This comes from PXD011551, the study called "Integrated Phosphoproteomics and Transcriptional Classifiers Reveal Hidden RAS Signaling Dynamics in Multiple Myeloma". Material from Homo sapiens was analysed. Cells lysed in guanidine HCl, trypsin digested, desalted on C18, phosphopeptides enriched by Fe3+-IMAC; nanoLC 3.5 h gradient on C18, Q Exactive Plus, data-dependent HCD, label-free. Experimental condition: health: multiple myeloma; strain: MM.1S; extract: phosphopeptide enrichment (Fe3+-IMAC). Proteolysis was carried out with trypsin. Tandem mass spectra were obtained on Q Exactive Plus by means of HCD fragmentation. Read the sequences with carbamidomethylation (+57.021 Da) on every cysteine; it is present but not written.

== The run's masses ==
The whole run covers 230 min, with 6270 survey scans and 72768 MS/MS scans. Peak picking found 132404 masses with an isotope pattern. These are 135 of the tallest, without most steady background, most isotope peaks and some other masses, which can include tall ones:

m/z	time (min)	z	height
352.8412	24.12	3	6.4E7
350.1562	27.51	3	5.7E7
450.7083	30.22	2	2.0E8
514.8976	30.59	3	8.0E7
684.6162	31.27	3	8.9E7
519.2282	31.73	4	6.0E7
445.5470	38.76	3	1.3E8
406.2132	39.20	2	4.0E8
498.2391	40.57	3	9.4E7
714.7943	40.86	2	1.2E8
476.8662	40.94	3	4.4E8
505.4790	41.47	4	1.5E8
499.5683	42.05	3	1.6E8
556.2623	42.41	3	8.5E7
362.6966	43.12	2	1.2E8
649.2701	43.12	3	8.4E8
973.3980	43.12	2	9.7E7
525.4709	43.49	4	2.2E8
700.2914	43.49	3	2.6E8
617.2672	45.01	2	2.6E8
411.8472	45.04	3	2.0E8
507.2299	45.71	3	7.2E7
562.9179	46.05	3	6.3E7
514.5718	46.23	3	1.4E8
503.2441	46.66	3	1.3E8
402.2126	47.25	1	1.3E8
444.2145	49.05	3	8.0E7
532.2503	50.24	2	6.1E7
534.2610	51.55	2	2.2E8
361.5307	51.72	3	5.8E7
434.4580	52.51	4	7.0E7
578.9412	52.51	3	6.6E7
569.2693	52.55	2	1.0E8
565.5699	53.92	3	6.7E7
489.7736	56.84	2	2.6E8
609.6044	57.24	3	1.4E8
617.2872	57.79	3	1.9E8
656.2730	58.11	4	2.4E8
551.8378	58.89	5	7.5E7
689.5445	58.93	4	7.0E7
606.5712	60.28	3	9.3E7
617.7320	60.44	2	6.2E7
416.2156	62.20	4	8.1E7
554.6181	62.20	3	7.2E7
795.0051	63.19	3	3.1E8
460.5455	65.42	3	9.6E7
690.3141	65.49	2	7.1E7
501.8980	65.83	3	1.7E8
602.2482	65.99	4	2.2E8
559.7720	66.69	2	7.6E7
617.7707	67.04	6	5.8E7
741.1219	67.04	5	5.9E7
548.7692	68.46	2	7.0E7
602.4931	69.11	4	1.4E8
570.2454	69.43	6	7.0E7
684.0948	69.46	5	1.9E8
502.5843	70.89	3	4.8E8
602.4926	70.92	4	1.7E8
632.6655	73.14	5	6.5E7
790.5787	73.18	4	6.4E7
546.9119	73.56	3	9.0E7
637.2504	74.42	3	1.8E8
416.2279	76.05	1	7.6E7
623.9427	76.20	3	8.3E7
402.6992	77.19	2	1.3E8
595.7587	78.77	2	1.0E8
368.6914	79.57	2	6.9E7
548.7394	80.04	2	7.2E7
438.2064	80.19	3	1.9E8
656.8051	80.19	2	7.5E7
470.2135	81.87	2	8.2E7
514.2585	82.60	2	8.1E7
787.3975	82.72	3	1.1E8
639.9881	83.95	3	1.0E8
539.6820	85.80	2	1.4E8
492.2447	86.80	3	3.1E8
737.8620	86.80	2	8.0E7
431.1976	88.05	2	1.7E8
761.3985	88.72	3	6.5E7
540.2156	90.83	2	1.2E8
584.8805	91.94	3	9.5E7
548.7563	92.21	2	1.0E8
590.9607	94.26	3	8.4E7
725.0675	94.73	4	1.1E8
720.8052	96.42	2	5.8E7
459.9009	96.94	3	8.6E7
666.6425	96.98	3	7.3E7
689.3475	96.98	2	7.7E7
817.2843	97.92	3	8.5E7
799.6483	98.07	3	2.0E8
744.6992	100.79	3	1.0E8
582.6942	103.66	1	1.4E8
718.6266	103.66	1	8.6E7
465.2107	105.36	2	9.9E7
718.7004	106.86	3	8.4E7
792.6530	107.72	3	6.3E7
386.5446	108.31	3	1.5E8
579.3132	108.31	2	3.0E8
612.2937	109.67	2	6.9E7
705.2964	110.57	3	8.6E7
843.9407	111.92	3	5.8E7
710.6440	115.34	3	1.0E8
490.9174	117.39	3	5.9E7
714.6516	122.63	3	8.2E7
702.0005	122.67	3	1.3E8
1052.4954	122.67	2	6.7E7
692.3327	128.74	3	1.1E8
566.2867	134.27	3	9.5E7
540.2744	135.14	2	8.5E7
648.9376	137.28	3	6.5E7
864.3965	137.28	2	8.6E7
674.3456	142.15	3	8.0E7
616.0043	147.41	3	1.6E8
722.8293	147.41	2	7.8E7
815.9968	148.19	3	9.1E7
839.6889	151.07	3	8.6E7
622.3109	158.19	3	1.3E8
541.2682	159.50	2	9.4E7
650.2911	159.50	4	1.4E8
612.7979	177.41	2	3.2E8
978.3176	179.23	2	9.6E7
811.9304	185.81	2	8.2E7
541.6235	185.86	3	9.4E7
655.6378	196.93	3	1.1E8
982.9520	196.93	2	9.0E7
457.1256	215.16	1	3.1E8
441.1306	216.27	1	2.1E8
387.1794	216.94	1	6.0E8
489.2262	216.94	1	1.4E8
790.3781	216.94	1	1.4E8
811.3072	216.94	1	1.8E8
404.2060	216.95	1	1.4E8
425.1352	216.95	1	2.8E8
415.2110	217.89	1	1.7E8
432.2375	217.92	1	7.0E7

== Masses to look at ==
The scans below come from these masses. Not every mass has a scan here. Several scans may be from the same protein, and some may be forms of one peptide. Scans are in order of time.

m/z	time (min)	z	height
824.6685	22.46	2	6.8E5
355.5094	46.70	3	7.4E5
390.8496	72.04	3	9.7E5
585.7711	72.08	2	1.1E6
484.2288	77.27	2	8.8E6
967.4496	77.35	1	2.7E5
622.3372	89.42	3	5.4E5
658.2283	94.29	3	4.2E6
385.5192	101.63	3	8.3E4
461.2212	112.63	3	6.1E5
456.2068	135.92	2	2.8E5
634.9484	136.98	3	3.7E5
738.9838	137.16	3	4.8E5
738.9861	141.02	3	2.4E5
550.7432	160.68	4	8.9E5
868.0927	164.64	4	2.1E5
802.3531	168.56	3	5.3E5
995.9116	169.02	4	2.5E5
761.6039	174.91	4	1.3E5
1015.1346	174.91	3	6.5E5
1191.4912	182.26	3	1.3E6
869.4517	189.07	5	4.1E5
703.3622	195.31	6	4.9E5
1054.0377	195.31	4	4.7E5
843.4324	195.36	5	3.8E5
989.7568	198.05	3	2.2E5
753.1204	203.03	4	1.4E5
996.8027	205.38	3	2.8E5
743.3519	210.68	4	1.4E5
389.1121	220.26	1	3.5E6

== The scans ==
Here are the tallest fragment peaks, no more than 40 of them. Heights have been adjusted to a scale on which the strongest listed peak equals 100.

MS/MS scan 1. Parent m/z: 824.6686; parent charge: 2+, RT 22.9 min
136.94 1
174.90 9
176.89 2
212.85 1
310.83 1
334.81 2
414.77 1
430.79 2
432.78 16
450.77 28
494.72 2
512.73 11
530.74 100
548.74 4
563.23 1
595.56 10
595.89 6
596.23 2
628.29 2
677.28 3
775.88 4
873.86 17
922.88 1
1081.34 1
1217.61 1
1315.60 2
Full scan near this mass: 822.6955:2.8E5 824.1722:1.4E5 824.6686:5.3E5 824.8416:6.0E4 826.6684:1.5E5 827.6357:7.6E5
Explained peaks: no assignments
Best match: unknown

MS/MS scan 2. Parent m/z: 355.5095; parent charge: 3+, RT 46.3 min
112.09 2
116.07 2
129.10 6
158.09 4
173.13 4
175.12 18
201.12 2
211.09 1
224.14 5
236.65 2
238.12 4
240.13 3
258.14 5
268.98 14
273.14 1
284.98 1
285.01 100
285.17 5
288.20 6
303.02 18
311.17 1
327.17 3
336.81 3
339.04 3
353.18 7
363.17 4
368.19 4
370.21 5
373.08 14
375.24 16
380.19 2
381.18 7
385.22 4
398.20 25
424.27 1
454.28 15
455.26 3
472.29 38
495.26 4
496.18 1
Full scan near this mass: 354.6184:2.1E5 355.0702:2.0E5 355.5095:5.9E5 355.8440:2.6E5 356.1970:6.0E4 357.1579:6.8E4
Explained peaks: 112.09 (immonium R-NH3) | 158.09 (y1-NH3) | 173.13 (internal SL-CO) | 175.12 (y1) | 201.12 (internal SL) | 236.65 (y4++) | 240.13 (b2-H2O) | 258.14 (b2) | 285.17 (y5++) | 288.20 (y2) | 327.17 (b3-H3PO4) | 353.18 (internal APPS) | 375.24 (y3) | 398.20 (b4-H3PO4) | 454.28 (y4-H2O) | 455.26 (y4-NH3) | 472.29 (y4) | 495.26 (b5-H3PO4) | 496.18 (b4)
Best match: KES[Phospho]APPSLR
Estimated probability: 99%

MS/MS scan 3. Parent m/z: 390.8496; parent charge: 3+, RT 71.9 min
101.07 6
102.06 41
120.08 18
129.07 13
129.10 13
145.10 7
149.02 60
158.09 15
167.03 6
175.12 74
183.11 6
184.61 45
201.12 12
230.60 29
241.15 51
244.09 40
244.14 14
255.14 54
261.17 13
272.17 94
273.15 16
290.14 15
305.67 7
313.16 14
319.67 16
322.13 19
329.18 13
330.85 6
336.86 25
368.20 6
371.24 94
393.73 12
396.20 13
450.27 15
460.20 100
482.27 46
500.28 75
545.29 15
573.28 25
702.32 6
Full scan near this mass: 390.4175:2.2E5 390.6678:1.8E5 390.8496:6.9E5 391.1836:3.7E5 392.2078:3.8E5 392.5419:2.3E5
Explained peaks: 102.06 (immonium E) | 158.09 (y1-NH3) | 175.12 (y1) | 230.60 (b4-H3PO4++) | 244.14 (b2) | 255.14 (y2-NH3) | 272.17 (y2) | 313.16 (b3-H3PO4) | 371.24 (y3) | 460.20 (b4-H3PO4) | 482.27 (y4-H2O) | 500.28 (y4) | 573.28 (b5-H3PO4) | 702.32 (b6-H3PO4)
Best match: SRS[Phospho]M[Oxidation]LEVPR
Estimated probability: 95%

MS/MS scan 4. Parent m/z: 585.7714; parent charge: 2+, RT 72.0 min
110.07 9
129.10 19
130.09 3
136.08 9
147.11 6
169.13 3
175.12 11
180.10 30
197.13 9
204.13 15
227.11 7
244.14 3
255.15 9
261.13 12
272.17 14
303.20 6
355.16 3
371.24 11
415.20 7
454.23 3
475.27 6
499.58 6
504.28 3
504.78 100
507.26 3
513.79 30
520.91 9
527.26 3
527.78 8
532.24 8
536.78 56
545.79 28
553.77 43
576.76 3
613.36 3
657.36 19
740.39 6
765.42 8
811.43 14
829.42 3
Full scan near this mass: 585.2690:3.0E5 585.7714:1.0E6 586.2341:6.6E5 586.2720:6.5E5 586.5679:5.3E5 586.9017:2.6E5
The same neutral mass as scan 3, in a different charge state and at about the same time. Shared peaks include that scan's b2, y1, y2 and y3.
Explained peaks: 175.12 (y1) | 227.11 (b2-NH3) | 244.14 (b2) | 255.15 (y2-NH3) | 272.17 (y2) | 371.24 (y3) | 536.78 (prec-H3PO4++) | 553.77 (prec-CH4SO++) | 576.76 (prec-H2O++) | 613.36 (y5) | 829.42 (y7-H3PO4)
Best match: SRS[Phospho]M[Oxidation]LEVPR
Estimated probability: 98%

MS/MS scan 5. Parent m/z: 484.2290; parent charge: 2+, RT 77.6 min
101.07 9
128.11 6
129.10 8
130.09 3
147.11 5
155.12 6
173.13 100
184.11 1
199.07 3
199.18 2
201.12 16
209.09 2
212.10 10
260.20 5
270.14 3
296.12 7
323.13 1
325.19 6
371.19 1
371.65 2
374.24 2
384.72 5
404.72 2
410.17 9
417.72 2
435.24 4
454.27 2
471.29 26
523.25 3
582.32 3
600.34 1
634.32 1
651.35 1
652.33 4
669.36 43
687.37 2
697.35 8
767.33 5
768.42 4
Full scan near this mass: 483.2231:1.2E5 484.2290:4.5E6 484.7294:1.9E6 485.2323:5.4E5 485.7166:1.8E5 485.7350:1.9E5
Explained peaks: 129.10 (y1-H2O) | 130.09 (y1-NH3) | 147.11 (y1) | 173.13 (a2) | 184.11 (internal PN-CO) | 201.12 (b2) | 212.10 (internal PN) | 260.20 (y2) | 270.14 (b3-H3PO4) | 325.19 (internal PNL) | 374.24 (y3) | 384.72 (y7-H3PO4++) | 435.24 (prec-H3PO4++) | 454.27 (y4-NH3) | 471.29 (y4) | 582.32 (y5-H2O) | 600.34 (y5) | 669.36 (y6-H3PO4) | 767.33 (y6) | 768.42 (y7-H3PO4)
Best match: TVS[Phospho]EPNLK
Estimated probability: 99%

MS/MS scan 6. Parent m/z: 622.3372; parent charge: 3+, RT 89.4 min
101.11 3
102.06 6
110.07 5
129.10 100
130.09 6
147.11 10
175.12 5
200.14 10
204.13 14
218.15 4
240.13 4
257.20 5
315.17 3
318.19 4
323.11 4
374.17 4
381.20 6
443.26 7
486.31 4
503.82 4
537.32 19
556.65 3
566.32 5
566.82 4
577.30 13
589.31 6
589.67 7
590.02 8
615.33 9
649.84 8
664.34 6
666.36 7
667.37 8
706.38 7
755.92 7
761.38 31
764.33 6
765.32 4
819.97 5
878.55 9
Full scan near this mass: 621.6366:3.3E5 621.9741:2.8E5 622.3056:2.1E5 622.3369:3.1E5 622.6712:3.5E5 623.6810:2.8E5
Explained peaks: 101.11 (a1) | 102.06 (immonium E) | 129.10 (b2++) | 130.09 (y1-NH3) | 147.11 (y1) | 200.14 (internal AK) | 204.13 (y2) | 257.20 (b2) | 315.17 (y3-H2O) | 374.17 (internal PFE) | 381.20 (y7++) | 503.82 (b10-H3PO4++) | 577.30 (y5) | 589.67 (prec-H3PO4+++) | 615.33 (y12++) | 649.84 (y13-H3PO4++) | 664.34 (y6) | 706.38 (y14-H3PO4++) | 755.92 (y15-H3PO4++) | 761.38 (y7) | 819.97 (y16-H3PO4++) | 878.55 (b9-H3PO4)
Best match: KKVLS[Phospho]PTAAKPSPFEGK
Estimated probability: 98%

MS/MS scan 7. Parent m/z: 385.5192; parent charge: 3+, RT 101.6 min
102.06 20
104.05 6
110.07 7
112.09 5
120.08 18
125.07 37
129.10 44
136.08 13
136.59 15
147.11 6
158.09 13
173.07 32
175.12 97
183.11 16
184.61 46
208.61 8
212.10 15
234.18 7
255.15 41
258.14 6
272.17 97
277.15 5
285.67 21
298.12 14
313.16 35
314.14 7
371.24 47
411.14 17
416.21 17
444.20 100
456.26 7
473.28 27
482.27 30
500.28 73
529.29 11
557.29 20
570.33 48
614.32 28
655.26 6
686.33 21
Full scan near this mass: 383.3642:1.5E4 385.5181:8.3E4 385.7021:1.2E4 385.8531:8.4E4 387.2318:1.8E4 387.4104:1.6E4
Explained peaks: 102.06 (immonium E) | 104.05 (immonium M) | 112.09 (immonium R-NH3) | 136.59 (y2++) | 158.09 (y1-NH3) | 175.12 (y1) | 255.15 (y2-NH3) | 272.17 (y2) | 313.16 (b3-H3PO4) | 371.24 (y3) | 411.14 (b3) | 444.20 (b4-H3PO4) | 482.27 (y4-H2O) | 500.28 (y4) | 557.29 (b5-H3PO4) | 655.26 (b5) | 686.33 (b6-H3PO4)
Best match: SRS[Phospho]MLEVPR
Estimated probability: 50%
Competing matches: S[Phospho]RSMLEVPR (confidence 50%)

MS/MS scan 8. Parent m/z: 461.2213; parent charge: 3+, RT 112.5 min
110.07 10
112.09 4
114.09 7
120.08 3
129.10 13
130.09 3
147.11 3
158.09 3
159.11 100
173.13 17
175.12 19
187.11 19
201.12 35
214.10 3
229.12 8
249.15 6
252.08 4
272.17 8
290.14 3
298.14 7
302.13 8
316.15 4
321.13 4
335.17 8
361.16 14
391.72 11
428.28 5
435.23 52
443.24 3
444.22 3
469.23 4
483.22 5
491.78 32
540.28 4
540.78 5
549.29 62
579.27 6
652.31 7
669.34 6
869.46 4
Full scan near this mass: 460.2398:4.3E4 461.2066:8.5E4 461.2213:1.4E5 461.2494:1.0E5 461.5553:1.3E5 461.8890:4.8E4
Explained peaks: 112.09 (immonium R-NH3) | 158.09 (y1-NH3) | 159.11 (a2) | 173.13 (internal IS-CO) | 175.12 (y1) | 187.11 (b2) | 201.12 (internal IS) | 229.12 (internal DI) | 249.15 (y4-H3PO4++) | 298.14 (y4++) | 302.13 (b3) | 316.15 (internal DIS) | 335.17 (y6-H3PO4++) | 391.72 (y7-H3PO4++) | 428.28 (y3) | 435.23 (y8-H3PO4++) | 491.78 (y9-H3PO4++) | 549.29 (y10-H3PO4++) | 669.34 (y6-H3PO4) | 869.46 (y8-H3PO4)
Best match: SVDISLGDS[Phospho]PRR
Estimated probability: 99%

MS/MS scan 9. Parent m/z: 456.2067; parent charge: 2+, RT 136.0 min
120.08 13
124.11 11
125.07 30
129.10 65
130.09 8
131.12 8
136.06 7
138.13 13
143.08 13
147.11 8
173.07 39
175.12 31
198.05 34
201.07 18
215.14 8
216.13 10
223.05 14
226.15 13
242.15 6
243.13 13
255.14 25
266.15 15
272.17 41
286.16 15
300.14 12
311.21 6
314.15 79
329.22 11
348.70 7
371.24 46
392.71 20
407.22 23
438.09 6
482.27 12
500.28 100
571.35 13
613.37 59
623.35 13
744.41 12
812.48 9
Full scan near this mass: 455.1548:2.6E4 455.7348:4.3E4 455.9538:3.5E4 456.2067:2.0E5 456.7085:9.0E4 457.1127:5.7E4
Relative to scan 3, the neutral mass is about 259.13 Da lighter. The peaks in common include that scan's y1, y2, y3 and y4.
Explained peaks: 175.12 (y1) | 201.07 (b2-H3PO4) | 215.14 (internal LE-CO) | 243.13 (internal LE) | 255.14 (y2-NH3) | 272.17 (y2) | 314.15 (b3-H3PO4) | 371.24 (y3) | 407.22 (prec-H3PO4++) | 482.27 (y4-H2O) | 500.28 (y4) | 613.37 (y5) | 744.41 (y6)
Best match: S[Phospho]MLEVPR
Estimated probability: 99%

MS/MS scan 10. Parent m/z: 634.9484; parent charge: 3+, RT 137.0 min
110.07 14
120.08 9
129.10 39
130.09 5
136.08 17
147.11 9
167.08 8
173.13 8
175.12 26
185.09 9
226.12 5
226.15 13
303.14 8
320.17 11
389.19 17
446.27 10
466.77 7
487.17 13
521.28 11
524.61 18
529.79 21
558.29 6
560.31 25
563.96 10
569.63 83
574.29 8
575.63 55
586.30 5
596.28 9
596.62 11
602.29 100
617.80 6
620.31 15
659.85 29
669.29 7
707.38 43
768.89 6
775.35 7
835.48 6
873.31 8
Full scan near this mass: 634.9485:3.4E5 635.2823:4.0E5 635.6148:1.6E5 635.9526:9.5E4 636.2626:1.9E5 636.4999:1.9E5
Explained peaks: 120.08 (immonium F) | 136.08 (immonium Y) | 175.12 (y1) | 226.15 (internal PK) | 303.14 (b2-NH3) | 320.17 (b2) | 389.19 (b3-H3PO4) | 446.27 (y4) | 466.77 (y8++) | 487.17 (b3) | 529.79 (y10-H3PO4++) | 560.31 (y5) | 602.29 (prec-H3PO4+++) | 659.85 (y12-H3PO4++) | 707.38 (y6) | 835.48 (y7)
Best match: YRS[Phospho]PYS[Phospho]GPKFNSAIR
Estimated probability: 99%

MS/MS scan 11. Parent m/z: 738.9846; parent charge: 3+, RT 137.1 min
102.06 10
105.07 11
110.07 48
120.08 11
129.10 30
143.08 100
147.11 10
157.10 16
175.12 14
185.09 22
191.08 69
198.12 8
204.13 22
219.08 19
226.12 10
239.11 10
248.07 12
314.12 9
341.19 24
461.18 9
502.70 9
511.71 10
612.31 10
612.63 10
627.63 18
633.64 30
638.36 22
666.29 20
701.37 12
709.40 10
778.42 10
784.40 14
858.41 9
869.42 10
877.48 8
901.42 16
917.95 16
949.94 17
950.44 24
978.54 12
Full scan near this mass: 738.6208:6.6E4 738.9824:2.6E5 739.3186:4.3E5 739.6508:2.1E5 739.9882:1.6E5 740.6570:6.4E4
Explained peaks: 110.07 (immonium H) | 129.10 (y1-H2O) | 147.11 (y1) | 157.10 (internal PS-CO) | 185.09 (internal PS) | 191.08 (a2) | 204.13 (y2) | 219.08 (b2) | 239.11 (internal TH) | 341.19 (y3) | 638.36 (y6) | 666.29 (y18+++) | 709.40 (y7) | 778.42 (y8-H3PO4) | 877.48 (y9-H3PO4) | 901.42 (y17-H3PO4++) | 949.94 (y18-H3PO4++) | 950.44 (y18-H3PO4++ iso1) | 978.54 (y10-H3PO4)
Best match: SMPSM[Oxidation]GYMTHTVS[Phospho]APSLHGK
Estimated probability: 65%
Competing matches: SMPSMGYM[Oxidation]THTVS[Phospho]APSLHGK (confidence 35%)

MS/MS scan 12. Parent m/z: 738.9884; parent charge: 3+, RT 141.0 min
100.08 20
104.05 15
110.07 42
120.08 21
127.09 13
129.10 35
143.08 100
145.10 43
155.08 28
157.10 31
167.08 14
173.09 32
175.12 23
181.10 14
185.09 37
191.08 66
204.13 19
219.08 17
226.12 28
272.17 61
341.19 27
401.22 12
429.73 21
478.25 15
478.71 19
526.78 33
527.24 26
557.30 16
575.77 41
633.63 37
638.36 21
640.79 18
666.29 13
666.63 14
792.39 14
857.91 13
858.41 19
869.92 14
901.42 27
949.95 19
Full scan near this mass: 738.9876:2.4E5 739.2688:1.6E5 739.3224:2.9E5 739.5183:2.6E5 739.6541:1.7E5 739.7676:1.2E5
Explained peaks: 104.05 (immonium M) | 110.07 (immonium H) | 129.10 (y1-H2O) | 191.08 (a2) | 204.13 (y2) | 219.08 (b2) | 341.19 (y3) | 638.36 (y6) | 792.39 (y15-H3PO4++) | 857.91 (y16-H3PO4++) | 858.41 (y16-H3PO4++ iso1) | 901.42 (y17-H3PO4++) | 949.95 (y18-H3PO4++)
Best match: SMPSMGYM[Oxidation]THTVS[Phospho]APSLHGK
Estimated probability: 80%
Competing matches: SMPSM[Oxidation]GYMTHTVS[Phospho]APSLHGK (confidence 5%)

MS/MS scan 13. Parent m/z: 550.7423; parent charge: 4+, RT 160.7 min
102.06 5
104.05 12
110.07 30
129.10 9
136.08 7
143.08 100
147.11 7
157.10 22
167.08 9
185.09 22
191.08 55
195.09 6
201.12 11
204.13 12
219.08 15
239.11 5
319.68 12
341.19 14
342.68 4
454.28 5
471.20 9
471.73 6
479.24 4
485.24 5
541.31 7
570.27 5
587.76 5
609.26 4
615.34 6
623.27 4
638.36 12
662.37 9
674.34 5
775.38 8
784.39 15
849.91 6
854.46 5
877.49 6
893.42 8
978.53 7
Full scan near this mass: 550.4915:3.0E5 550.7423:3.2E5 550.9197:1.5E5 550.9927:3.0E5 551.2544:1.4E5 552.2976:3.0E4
Explained peaks: 104.05 (immonium M) | 110.07 (immonium H) | 129.10 (y1-H2O) | 136.08 (immonium Y) | 147.11 (y1) | 157.10 (internal PS-CO) | 167.08 (internal PS-H2O) | 185.09 (internal PS) | 191.08 (a2) | 195.09 (internal HG) | 201.12 (internal TV) | 204.13 (y2) | 219.08 (b2) | 239.11 (internal TH) | 319.68 (y6++) | 341.19 (y3) | 454.28 (y4) | 471.20 (internal MTHT) | 479.24 (y9-H2O++) | 541.31 (y5) | 638.36 (y6) | 674.34 (y13-H3PO4++) | 784.39 (y15-H3PO4++) | 849.91 (y16-H3PO4++) | 877.49 (y9-H3PO4) | 893.42 (y17-H3PO4++) | 978.53 (y10-H3PO4)
Best match: SMPSMGYMTHTVS[Phospho]APSLHGK isolated at M+1
Estimated probability: 90%
Competing matches: SMPSMGYMTHT[Phospho]VSAPSLHGK isolated at M+1 (confidence 5%)

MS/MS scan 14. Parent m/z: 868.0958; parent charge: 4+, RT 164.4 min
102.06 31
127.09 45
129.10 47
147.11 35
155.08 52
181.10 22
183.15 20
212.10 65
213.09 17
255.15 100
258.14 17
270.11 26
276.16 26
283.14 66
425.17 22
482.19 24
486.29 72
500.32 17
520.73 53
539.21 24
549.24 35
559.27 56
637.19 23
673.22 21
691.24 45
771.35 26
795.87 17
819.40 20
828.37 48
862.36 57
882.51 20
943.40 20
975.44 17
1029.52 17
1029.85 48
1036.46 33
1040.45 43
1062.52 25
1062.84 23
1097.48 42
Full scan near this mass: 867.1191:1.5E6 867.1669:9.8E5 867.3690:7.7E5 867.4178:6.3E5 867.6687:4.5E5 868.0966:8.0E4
Explained peaks: 102.06 (immonium E) | 129.10 (y1-H2O) | 147.11 (y1) | 258.14 (y2-H2O) | 270.11 (internal DGP) | 276.16 (y2) | 425.17 (internal PPDD) | 482.19 (internal PPDDG) | 520.73 (y10++) | 539.21 (internal PDGPDG) | 549.24 (y11++) | 559.27 (y5) | 637.19 (internal PS[Phospho]EAGD) | 673.22 (b8-H2O) | 691.24 (b8) | 771.35 (y7) | 795.87 (y16++) | 828.37 (y8) | 943.40 (y9) | 1036.46 (y21++) | 1040.45 (y10) | 1097.48 (y11)
Best match: GGGGDM[Oxidation]AEPS[Phospho]EAGDAPPDDGPPGELGPDGPDGPEEK
Estimated probability: 90%

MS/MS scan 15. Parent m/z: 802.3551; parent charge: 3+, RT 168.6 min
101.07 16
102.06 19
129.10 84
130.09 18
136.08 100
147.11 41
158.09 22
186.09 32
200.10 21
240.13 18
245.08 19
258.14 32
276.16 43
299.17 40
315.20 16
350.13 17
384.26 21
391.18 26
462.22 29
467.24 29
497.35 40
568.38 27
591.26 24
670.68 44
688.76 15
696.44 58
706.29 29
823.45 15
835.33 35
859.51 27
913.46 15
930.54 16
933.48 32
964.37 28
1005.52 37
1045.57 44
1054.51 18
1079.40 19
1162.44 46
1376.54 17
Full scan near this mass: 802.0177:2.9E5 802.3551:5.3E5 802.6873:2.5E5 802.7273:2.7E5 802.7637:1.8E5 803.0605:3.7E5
Explained peaks: 101.07 (immonium Q) | 102.06 (immonium E) | 129.10 (y1-H2O) | 130.09 (y1-NH3) | 136.08 (immonium Y) | 147.11 (y1) | 200.10 (internal AQ) | 245.08 (internal DE) | 258.14 (y2-H2O) | 276.16 (y2) | 350.13 (internal YAD) | 384.26 (b4) | 391.18 (y3) | 462.22 (y4) | 497.35 (b5) | 568.38 (b6) | 591.26 (y5) | 688.76 (y12-H3PO4++) | 696.44 (b7) | 706.29 (y6) | 835.33 (y7) | 859.51 (b8) | 930.54 (b9) | 964.37 (y8) | 1045.57 (b10) | 1079.40 (y9) | 1162.44 (y10-H3PO4) | 1376.54 (y12-H3PO4)
Best match: KAALLAQYADVT[Phospho]DEEDEADEK isolated at M+1
Estimated probability: 99%

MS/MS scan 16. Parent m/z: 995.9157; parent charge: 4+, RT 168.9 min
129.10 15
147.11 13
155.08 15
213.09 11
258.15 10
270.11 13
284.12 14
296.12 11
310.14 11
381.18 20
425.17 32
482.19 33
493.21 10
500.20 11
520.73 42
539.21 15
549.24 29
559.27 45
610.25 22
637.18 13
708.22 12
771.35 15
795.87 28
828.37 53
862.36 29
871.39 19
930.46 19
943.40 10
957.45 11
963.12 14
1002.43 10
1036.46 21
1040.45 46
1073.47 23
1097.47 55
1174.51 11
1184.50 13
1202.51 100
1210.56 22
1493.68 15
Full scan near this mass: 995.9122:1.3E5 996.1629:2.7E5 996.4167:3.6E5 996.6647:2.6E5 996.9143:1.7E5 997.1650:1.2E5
Relative to scan 14, the neutral mass is about 511.28 Da heavier. Recurring here: that scan's y8, y9, y10, y10++, y11, y11++, y16++ and y21++. Shifted by that mass: that scan's b8 to 1202.51 (b12 here).
Explained peaks: 129.10 (y1-H2O) | 147.11 (y1) | 155.08 (internal GP) | 213.09 (internal PD) | 258.15 (y2-H2O) | 270.11 (internal DGP) | 284.12 (internal DAP) | 310.14 (internal PPD) | 381.18 (internal DAPP) | 425.17 (internal PPDD) | 482.19 (internal PPDDG) | 493.21 (b10-NH3++) | 520.73 (y10++) | 539.21 (internal PDGPDG) | 549.24 (y11++) | 559.27 (y5) | 637.18 (internal PS[Phospho]EAGD) | 771.35 (y7) | 795.87 (y16++) | 828.37 (y8) | 871.39 (b9) | 943.40 (y9) | 1002.43 (b10) | 1036.46 (y21++) | 1040.45 (y10) | 1073.47 (b11) | 1097.47 (y11) | 1174.51 (a12) | 1184.50 (b12-H2O) | 1202.51 (b12) | 1210.56 (y12) | 1493.68 (y15)
Best match: EELRGGGGDMAEPS[Phospho]EAGDAPPDDGPPGELGPDGPDGPEEK
Estimated probability: 90%

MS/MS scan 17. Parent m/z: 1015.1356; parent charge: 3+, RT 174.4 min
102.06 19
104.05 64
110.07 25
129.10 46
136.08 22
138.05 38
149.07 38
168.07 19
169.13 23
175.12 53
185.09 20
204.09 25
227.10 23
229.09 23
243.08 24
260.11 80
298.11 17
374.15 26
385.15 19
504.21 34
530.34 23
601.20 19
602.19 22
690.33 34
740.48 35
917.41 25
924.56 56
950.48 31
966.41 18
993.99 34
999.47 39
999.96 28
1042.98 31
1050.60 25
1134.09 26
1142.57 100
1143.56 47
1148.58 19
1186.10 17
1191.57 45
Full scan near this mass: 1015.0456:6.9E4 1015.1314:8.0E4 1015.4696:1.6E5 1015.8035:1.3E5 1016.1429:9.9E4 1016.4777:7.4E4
Explained peaks: 104.05 (immonium M) | 175.12 (y1) | 185.09 (internal SP) | 229.09 (internal NN) | 243.08 (b2-NH3) | 260.11 (b2) | 374.15 (b3) | 530.34 (y5) | 740.48 (y7) | 924.56 (y9) | 950.48 (y19-H3PO4++) | 993.99 (y20-H3PO4++) | 999.47 (y19++) | 1042.98 (y20++) | 1050.60 (y11-H3PO4) | 1142.57 (y23-H3PO4++) | 1148.58 (y11) | 1186.10 (y24-H3PO4++) | 1191.57 (y23++)
Best match: MQNNSSPSISPNTSFTSDGS[Phospho]PSPLGGIKR
Estimated probability: 85%

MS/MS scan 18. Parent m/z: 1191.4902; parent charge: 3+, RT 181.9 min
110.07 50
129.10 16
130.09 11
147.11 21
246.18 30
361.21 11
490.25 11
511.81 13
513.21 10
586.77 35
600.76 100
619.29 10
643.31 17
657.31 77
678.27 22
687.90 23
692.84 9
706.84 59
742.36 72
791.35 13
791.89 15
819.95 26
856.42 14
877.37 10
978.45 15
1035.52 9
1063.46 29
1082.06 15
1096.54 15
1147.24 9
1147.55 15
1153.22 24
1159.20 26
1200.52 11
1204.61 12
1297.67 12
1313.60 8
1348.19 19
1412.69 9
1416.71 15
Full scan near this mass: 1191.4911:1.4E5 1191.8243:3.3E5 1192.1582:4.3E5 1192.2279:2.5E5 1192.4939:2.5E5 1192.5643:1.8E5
Explained peaks: no assignments
Best match: unassigned

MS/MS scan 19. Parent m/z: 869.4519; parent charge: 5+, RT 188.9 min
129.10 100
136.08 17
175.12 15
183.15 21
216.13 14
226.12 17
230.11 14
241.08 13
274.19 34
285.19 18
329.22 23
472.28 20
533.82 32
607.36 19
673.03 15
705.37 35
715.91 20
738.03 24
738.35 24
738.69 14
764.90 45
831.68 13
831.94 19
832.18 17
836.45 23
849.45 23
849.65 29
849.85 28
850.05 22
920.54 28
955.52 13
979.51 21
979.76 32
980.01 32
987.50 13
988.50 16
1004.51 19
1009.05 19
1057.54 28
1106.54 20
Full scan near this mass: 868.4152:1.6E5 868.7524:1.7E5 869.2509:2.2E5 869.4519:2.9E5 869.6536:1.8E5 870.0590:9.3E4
Explained peaks: 175.12 (y1) | 274.19 (y2) | 329.22 (b3) | 533.82 (y9++) | 607.36 (b11++) | 715.91 (y13-H3PO4++) | 738.03 (y19+++) | 764.90 (y13++) | 849.45 (prec-H3PO4^5) | 849.65 (prec-H3PO4^5 iso1) | 849.85 (prec-H3PO4^5 iso2) | 850.05 (prec-H3PO4^5 iso3) | 920.54 (b8) | 1057.54 (y19-H3PO4++) | 1106.54 (y19++)
Best match: KTVPLFPHPPVPSLSTSESKPPPQPS[Phospho]PPTS[Phospho]PVRTPLEVR isolated at M+2
Estimated probability: 50%
Competing matches: KTVPLFPHPPVPSLSTSESKPPPQPS[Phospho]PPT[Phospho]SPVRTPLEVR isolated at M+2 (confidence 5%)

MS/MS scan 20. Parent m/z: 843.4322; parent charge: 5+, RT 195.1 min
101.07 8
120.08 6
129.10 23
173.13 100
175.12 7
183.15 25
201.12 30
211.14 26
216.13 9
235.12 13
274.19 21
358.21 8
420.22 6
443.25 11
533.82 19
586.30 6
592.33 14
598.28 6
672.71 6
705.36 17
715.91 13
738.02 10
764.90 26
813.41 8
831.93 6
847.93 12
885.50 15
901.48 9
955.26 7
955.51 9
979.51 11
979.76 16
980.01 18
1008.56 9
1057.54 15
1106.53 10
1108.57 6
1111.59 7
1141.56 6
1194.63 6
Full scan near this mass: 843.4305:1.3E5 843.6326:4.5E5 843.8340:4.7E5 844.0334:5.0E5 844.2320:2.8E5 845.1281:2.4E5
Explained peaks: 101.07 (immonium Q) | 120.08 (immonium F) | 173.13 (a2) | 175.12 (y1) | 183.15 (internal PL-CO) | 201.12 (b2) | 211.14 (internal PL) | 216.13 (internal SK) | 235.12 (internal PH) | 274.19 (y2) | 358.21 (internal PLF) | 420.22 (internal PPPQ) | 533.82 (y9++) | 592.33 (internal PLFPH) | 598.28 (y15+++) | 715.91 (y13-H3PO4++) | 738.02 (y19+++) | 764.90 (y13++) | 847.93 (y15-H3PO4++) | 1057.54 (y19-H3PO4++) | 1106.53 (y19++)
Best match: TVPLFPHPPVPSLSTSESKPPPQPS[Phospho]PPTS[Phospho]PVRTPLEVR
Estimated probability: 50%
Competing matches: TVPLFPHPPVPSLSTSESKPPPQPS[Phospho]PPT[Phospho]SPVRTPLEVR (confidence 5%)

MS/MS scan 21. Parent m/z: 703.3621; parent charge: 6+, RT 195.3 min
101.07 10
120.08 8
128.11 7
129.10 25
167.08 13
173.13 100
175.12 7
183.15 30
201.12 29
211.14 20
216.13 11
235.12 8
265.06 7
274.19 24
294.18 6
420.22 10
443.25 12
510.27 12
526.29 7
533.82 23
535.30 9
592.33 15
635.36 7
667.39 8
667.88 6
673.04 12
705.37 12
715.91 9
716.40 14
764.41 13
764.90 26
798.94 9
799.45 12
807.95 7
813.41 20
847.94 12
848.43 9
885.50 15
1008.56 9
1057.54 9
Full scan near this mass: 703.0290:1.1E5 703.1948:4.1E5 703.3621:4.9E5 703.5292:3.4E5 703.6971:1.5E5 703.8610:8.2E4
Explained peaks: 101.07 (immonium Q) | 120.08 (immonium F) | 173.13 (a2) | 175.12 (y1) | 183.15 (internal PL-CO) | 201.12 (b2) | 211.14 (internal PL) | 216.13 (internal SK) | 235.12 (internal PH) | 265.06 (internal PS[Phospho]) | 274.19 (y2) | 294.18 (internal PPV) | 420.22 (internal PPPQ) | 510.27 (y13+++) | 533.82 (y9++) | 592.33 (internal PLFPH) | 635.36 (b12++) | 667.39 (y12-H3PO4++) | 715.91 (y13-H3PO4++) | 764.90 (y13++) | 847.94 (y15-H3PO4++) | 1057.54 (y19-H3PO4++)
Best match: TVPLFPHPPVPSLSTSESKPPPQPS[Phospho]PPTS[Phospho]PVRTPLEVR isolated at M+2
Estimated probability: 45%
Competing matches: TVPLFPHPPVPSLSTSESKPPPQPS[Phospho]PPT[Phospho]SPVRTPLEVR isolated at M+2 (confidence 5%)

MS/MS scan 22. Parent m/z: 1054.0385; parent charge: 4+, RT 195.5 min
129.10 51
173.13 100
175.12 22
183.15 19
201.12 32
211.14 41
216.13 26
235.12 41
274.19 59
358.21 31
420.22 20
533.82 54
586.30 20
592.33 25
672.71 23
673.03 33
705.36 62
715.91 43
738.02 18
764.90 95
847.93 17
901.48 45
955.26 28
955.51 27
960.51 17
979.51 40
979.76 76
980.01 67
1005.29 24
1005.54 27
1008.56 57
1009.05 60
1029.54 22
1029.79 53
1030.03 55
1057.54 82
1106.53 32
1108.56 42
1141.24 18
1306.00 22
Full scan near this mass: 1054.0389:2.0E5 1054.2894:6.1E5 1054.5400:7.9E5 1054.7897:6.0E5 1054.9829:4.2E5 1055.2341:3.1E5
Explained peaks: 173.13 (a2) | 175.12 (y1) | 201.12 (b2) | 274.19 (y2) | 358.21 (internal PLF) | 420.22 (internal PPPQ) | 533.82 (y9++) | 592.33 (internal PLFPH) | 715.91 (y13-H3PO4++) | 738.02 (y19+++) | 764.90 (y13++) | 847.93 (y15-H3PO4++) | 1029.54 (prec-H3PO4++++) | 1029.79 (prec-H3PO4++++ iso1) | 1030.03 (prec-H3PO4++++ iso2) | 1057.54 (y19-H3PO4++) | 1106.53 (y19++) | 1141.24 (y31+++)
Best match: TVPLFPHPPVPSLSTSESKPPPQPS[Phospho]PPTS[Phospho]PVRTPLEVR
Estimated probability: 80%
Competing matches: TVPLFPHPPVPSLSTSESKPPPQPS[Phospho]PPT[Phospho]SPVRTPLEVR (confidence 10%)

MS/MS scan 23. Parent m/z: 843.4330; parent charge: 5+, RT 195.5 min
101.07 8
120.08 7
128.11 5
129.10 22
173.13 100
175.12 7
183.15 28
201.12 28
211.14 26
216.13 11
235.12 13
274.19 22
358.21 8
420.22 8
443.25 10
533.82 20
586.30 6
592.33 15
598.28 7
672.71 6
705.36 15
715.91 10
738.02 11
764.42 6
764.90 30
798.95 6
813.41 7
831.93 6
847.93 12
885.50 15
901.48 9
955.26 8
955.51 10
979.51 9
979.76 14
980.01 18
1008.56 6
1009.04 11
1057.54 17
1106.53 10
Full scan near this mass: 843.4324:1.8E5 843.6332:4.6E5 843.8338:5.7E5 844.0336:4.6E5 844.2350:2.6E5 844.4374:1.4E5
Explained peaks: 101.07 (immonium Q) | 120.08 (immonium F) | 173.13 (a2) | 175.12 (y1) | 183.15 (internal PL-CO) | 201.12 (b2) | 211.14 (internal PL) | 216.13 (internal SK) | 235.12 (internal PH) | 274.19 (y2) | 358.21 (internal PLF) | 420.22 (internal PPPQ) | 533.82 (y9++) | 592.33 (internal PLFPH) | 598.28 (y15+++) | 715.91 (y13-H3PO4++) | 738.02 (y19+++) | 764.90 (y13++) | 847.93 (y15-H3PO4++) | 1057.54 (y19-H3PO4++) | 1106.53 (y19++)
Best match: TVPLFPHPPVPSLSTSESKPPPQPS[Phospho]PPTS[Phospho]PVRTPLEVR
Estimated probability: 50%
Competing matches: TVPLFPHPPVPSLSTSESKPPPQPS[Phospho]PPT[Phospho]SPVRTPLEVR (confidence 5%)

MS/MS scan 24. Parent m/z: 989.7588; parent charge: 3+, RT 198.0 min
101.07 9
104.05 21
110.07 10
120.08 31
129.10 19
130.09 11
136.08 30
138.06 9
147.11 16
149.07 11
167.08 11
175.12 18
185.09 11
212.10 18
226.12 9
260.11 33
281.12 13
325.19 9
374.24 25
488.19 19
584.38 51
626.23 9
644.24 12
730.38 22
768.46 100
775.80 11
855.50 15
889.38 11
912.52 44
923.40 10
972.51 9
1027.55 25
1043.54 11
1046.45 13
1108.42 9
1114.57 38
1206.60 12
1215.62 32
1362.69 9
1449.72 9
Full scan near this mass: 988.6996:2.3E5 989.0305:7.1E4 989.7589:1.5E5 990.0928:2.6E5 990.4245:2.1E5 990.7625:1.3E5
Explained peaks: 101.07 (immonium Q) | 104.05 (immonium M) | 120.08 (immonium F) | 129.10 (y1-H2O) | 130.09 (y1-NH3) | 147.11 (y1) | 167.08 (internal PS-H2O) | 185.09 (internal PS) | 212.10 (internal PN) | 260.11 (b2) | 325.19 (internal PLGG) | 374.24 (y4) | 488.19 (b4) | 584.38 (y6) | 644.24 (b6-H3PO4) | 768.46 (y8) | 855.50 (y9) | 912.52 (y10) | 1027.55 (y11) | 1108.42 (b10-H3PO4) | 1114.57 (y12) | 1215.62 (y13) | 1362.69 (y14) | 1449.72 (y15)
Best match: MQNNSS[Phospho]PSIS[Phospho]PNTSFTSDGSPSPLGGIK
Estimated probability: 60%
Competing matches: MQNNSS[Phospho]PS[Phospho]ISPNTSFTSDGSPSPLGGIK (confidence 10%); MQNNS[Phospho]SPSIS[Phospho]PNTSFTSDGSPSPLGGIK (confidence 10%); MQNNSSPS[Phospho]IS[Phospho]PNTSFTSDGSPSPLGGIK (confidence 5%)

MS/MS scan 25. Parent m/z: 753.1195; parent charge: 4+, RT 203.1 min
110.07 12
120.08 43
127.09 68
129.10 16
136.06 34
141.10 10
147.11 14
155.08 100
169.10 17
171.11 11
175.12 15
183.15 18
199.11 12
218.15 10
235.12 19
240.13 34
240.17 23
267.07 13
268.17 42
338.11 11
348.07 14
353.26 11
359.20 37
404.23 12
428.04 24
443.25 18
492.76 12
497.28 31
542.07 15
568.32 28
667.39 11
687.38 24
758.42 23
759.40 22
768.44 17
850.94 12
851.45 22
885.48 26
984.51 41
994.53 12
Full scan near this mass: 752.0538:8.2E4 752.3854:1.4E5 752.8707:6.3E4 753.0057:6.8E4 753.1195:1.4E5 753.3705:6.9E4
Explained peaks: 110.07 (immonium H) | 120.08 (immonium F) | 127.09 (a2) | 155.08 (b2) | 171.11 (internal LG) | 175.12 (y1) | 235.12 (internal PH) | 240.17 (a3) | 268.17 (b3) | 338.11 (internal LGS[Phospho]) | 359.20 (y3) | 492.76 (y10++) | 687.38 (y7) | 758.42 (y8) | 759.40 (y15++) | 984.51 (y10) | 994.53 (y19++)
Best match: GPILGS[Phospho]PHT[Phospho]PLFLPHGLEPEAGGTLPSR isolated at M+2
Estimated probability: 90%

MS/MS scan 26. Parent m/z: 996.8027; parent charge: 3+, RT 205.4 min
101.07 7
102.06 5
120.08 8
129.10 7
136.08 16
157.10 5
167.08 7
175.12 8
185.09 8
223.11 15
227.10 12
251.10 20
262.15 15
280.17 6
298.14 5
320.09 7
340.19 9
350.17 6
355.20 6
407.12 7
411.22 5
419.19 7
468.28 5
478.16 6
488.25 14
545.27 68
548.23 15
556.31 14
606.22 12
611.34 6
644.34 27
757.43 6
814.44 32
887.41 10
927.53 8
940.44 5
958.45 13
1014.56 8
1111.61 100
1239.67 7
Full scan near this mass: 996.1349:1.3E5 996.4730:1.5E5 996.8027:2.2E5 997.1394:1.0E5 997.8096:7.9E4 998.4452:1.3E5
Explained peaks: 101.07 (immonium Q) | 102.06 (immonium E) | 129.10 (internal VG-CO) | 136.08 (immonium Y) | 157.10 (internal VG) | 167.08 (internal PS-H2O) | 175.12 (y1) | 185.09 (internal PS) | 223.11 (a2) | 227.10 (internal EP) | 251.10 (b2) | 262.15 (y2) | 320.09 (internal GDM[Oxidation]) | 340.19 (internal PEL) | 350.17 (b3) | 355.20 (internal PSLG) | 407.12 (internal SGDM[Oxidation]) | 411.22 (internal PELA) | 419.19 (b4-H3PO4) | 468.28 (internal PSLGL) | 488.25 (y4) | 545.27 (y5) | 548.23 (b5-H3PO4) | 556.31 (y11++) | 611.34 (y12-H2O++) | 644.34 (y6) | 814.44 (y8) | 887.41 (b8-H3PO4) | 927.53 (y9) | 958.45 (b9-H3PO4) | 1014.56 (y10) | 1111.61 (y11) | 1239.67 (y12)
Best match: SYVS[Phospho]EPELATLSGDM[Oxidation]AQPSLGLVGPESR isolated at M+2
Estimated probability: 85%
Competing matches: SYVSEPELATLS[Phospho]GDM[Oxidation]AQPSLGLVGPESR isolated at M+2 (confidence 10%)

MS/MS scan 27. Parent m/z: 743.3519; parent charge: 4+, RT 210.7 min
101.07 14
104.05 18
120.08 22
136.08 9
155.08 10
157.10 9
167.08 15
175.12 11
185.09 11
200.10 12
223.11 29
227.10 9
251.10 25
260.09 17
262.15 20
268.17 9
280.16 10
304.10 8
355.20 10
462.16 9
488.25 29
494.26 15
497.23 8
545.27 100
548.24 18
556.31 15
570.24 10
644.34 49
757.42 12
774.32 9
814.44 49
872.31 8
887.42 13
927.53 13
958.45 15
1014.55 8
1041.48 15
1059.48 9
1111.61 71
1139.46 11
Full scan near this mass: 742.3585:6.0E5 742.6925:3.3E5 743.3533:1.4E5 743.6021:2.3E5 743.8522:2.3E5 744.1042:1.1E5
Explained peaks: 101.07 (immonium Q) | 104.05 (immonium M) | 136.08 (immonium Y) | 155.08 (internal GP) | 157.10 (internal VG) | 167.08 (internal PS-H2O) | 175.12 (y1) | 185.09 (internal PS) | 200.10 (internal AQ) | 223.11 (a2) | 227.10 (internal EP) | 251.10 (b2) | 260.09 (internal SGD) | 262.15 (y2) | 304.10 (internal GDM) | 355.20 (internal PSLG) | 488.25 (y4) | 545.27 (y5) | 548.24 (b5-H3PO4) | 556.31 (y11++) | 644.34 (y6) | 757.42 (y7) | 774.32 (b7-H3PO4) | 814.44 (y8) | 872.31 (b7) | 887.42 (b8-H3PO4) | 927.53 (y9) | 958.45 (b9-H3PO4) | 1014.55 (y10) | 1111.61 (y11) | 1139.46 (b10-H2O)
Best match: SYVS[Phospho]EPELATLSGDMAQPSLGLVGPESR
Estimated probability: 90%
Competing matches: S[Phospho]YVSEPELATLSGDMAQPSLGLVGPESR (confidence 5%)

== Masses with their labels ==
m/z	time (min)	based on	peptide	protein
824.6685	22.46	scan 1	unassigned	-
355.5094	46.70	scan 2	KES[Phospho]APPSLR	HDAC7
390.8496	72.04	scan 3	SRS[Phospho]M[Oxidation]LEVPR	PLEKHA7
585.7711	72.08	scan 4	SRS[Phospho]M[Oxidation]LEVPR	PLEKHA7
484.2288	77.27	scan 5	TVS[Phospho]EPNLK	HDAC7
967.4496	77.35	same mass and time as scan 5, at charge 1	TVS[Phospho]EPNLK	HDAC7
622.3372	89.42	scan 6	KKVLS[Phospho]PTAAKPSPFEGK	PPP1R10
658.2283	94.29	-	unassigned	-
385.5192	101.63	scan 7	SRS[Phospho]MLEVPR (site uncertain)	PLEKHA7
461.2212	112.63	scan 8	SVDISLGDS[Phospho]PRR	PLEKHA7
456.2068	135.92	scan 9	S[Phospho]MLEVPR	PLEKHA7 (or a close relative)
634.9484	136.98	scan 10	YRS[Phospho]PYS[Phospho]GPKFNSAIR	RBM39
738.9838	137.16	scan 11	SMPSM[Oxidation]GYMTHTVS[Phospho]APSLHGK (site uncertain)	PLEKHA7
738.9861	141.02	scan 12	SMPSMGYM[Oxidation]THTVS[Phospho]APSLHGK (site uncertain)	PLEKHA7
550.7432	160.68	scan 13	SMPSMGYMTHTVS[Phospho]APSLHGK isolated at M+1 (site uncertain)	PLEKHA7
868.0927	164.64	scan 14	GGGGDM[Oxidation]AEPS[Phospho]EAGDAPPDDGPPGELGPDGPDGPEEK	SNRNP70
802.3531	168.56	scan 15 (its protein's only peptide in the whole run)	KAALLAQYADVT[Phospho]DEEDEADEK isolated at M+1	CCDC43 (rests on one peptide)
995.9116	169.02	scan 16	EELRGGGGDMAEPS[Phospho]EAGDAPPDDGPPGELGPDGPDGPEEK	SNRNP70
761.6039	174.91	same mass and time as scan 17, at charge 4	MQNNSSPSISPNTSFTSDGS[Phospho]PSPLGGIKR	XRN2
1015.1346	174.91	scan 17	MQNNSSPSISPNTSFTSDGS[Phospho]PSPLGGIKR	XRN2
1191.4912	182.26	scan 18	unassigned	-
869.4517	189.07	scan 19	KTVPLFPHPPVPSLSTSESKPPPQPS[Phospho]PPTS[Phospho]PVRTPLEVR isolated at M+2 (uncertain)	PLEKHA7, if the peptide is right
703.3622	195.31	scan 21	TVPLFPHPPVPSLSTSESKPPPQPS[Phospho]PPTS[Phospho]PVRTPLEVR isolated at M+2 (only a guess)	PLEKHA7, if the peptide is right
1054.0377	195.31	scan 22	TVPLFPHPPVPSLSTSESKPPPQPS[Phospho]PPTS[Phospho]PVRTPLEVR (site uncertain)	PLEKHA7
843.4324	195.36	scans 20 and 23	TVPLFPHPPVPSLSTSESKPPPQPS[Phospho]PPTS[Phospho]PVRTPLEVR (uncertain)	PLEKHA7, if the peptide is right
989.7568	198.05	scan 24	MQNNSS[Phospho]PSIS[Phospho]PNTSFTSDGSPSPLGGIK (site uncertain)	XRN2
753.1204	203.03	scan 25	GPILGS[Phospho]PHT[Phospho]PLFLPHGLEPEAGGTLPSR isolated at M+2	HDAC7
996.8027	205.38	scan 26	SYVS[Phospho]EPELATLSGDM[Oxidation]AQPSLGLVGPESR isolated at M+2 (site uncertain)	PLEKHA7
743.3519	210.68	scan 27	SYVS[Phospho]EPELATLSGDMAQPSLGLVGPESR (site uncertain)	PLEKHA7
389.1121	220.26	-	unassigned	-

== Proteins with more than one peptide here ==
- Scans 2, 5 and 25: 3 peptides of Histone deacetylase 7 (HDAC7, Q8WUI4). These scans cover residues 153-160, 179-187 and 278-305 of its 952 residues.
- Scans 3, 4, 7, 8, 9, 11, 12, 13, 22, 26 and 27: 6 peptides of Pleckstrin homology domain-containing family A member 7 (PLEKHA7, Q6IQ23). These scans cover residues 554-562, 604-615, 631-650, 843-880 and 983-1010 of its 1121 residues. 1 of the peptides could also come from a close relative. Scans 19, 20, 21 and 23 may belong here too.
- Scans 14 and 16: 2 peptides of U1 small nuclear ribonucleoprotein 70 kDa (SNRNP70, P08621). These scans cover residues 307-346 of its 437 residues.
- Scans 17 and 24: 2 peptides of 5'-3' exoribonuclease 2 (XRN2, Q9H0D6). These scans cover residues 466-494 of its 950 residues.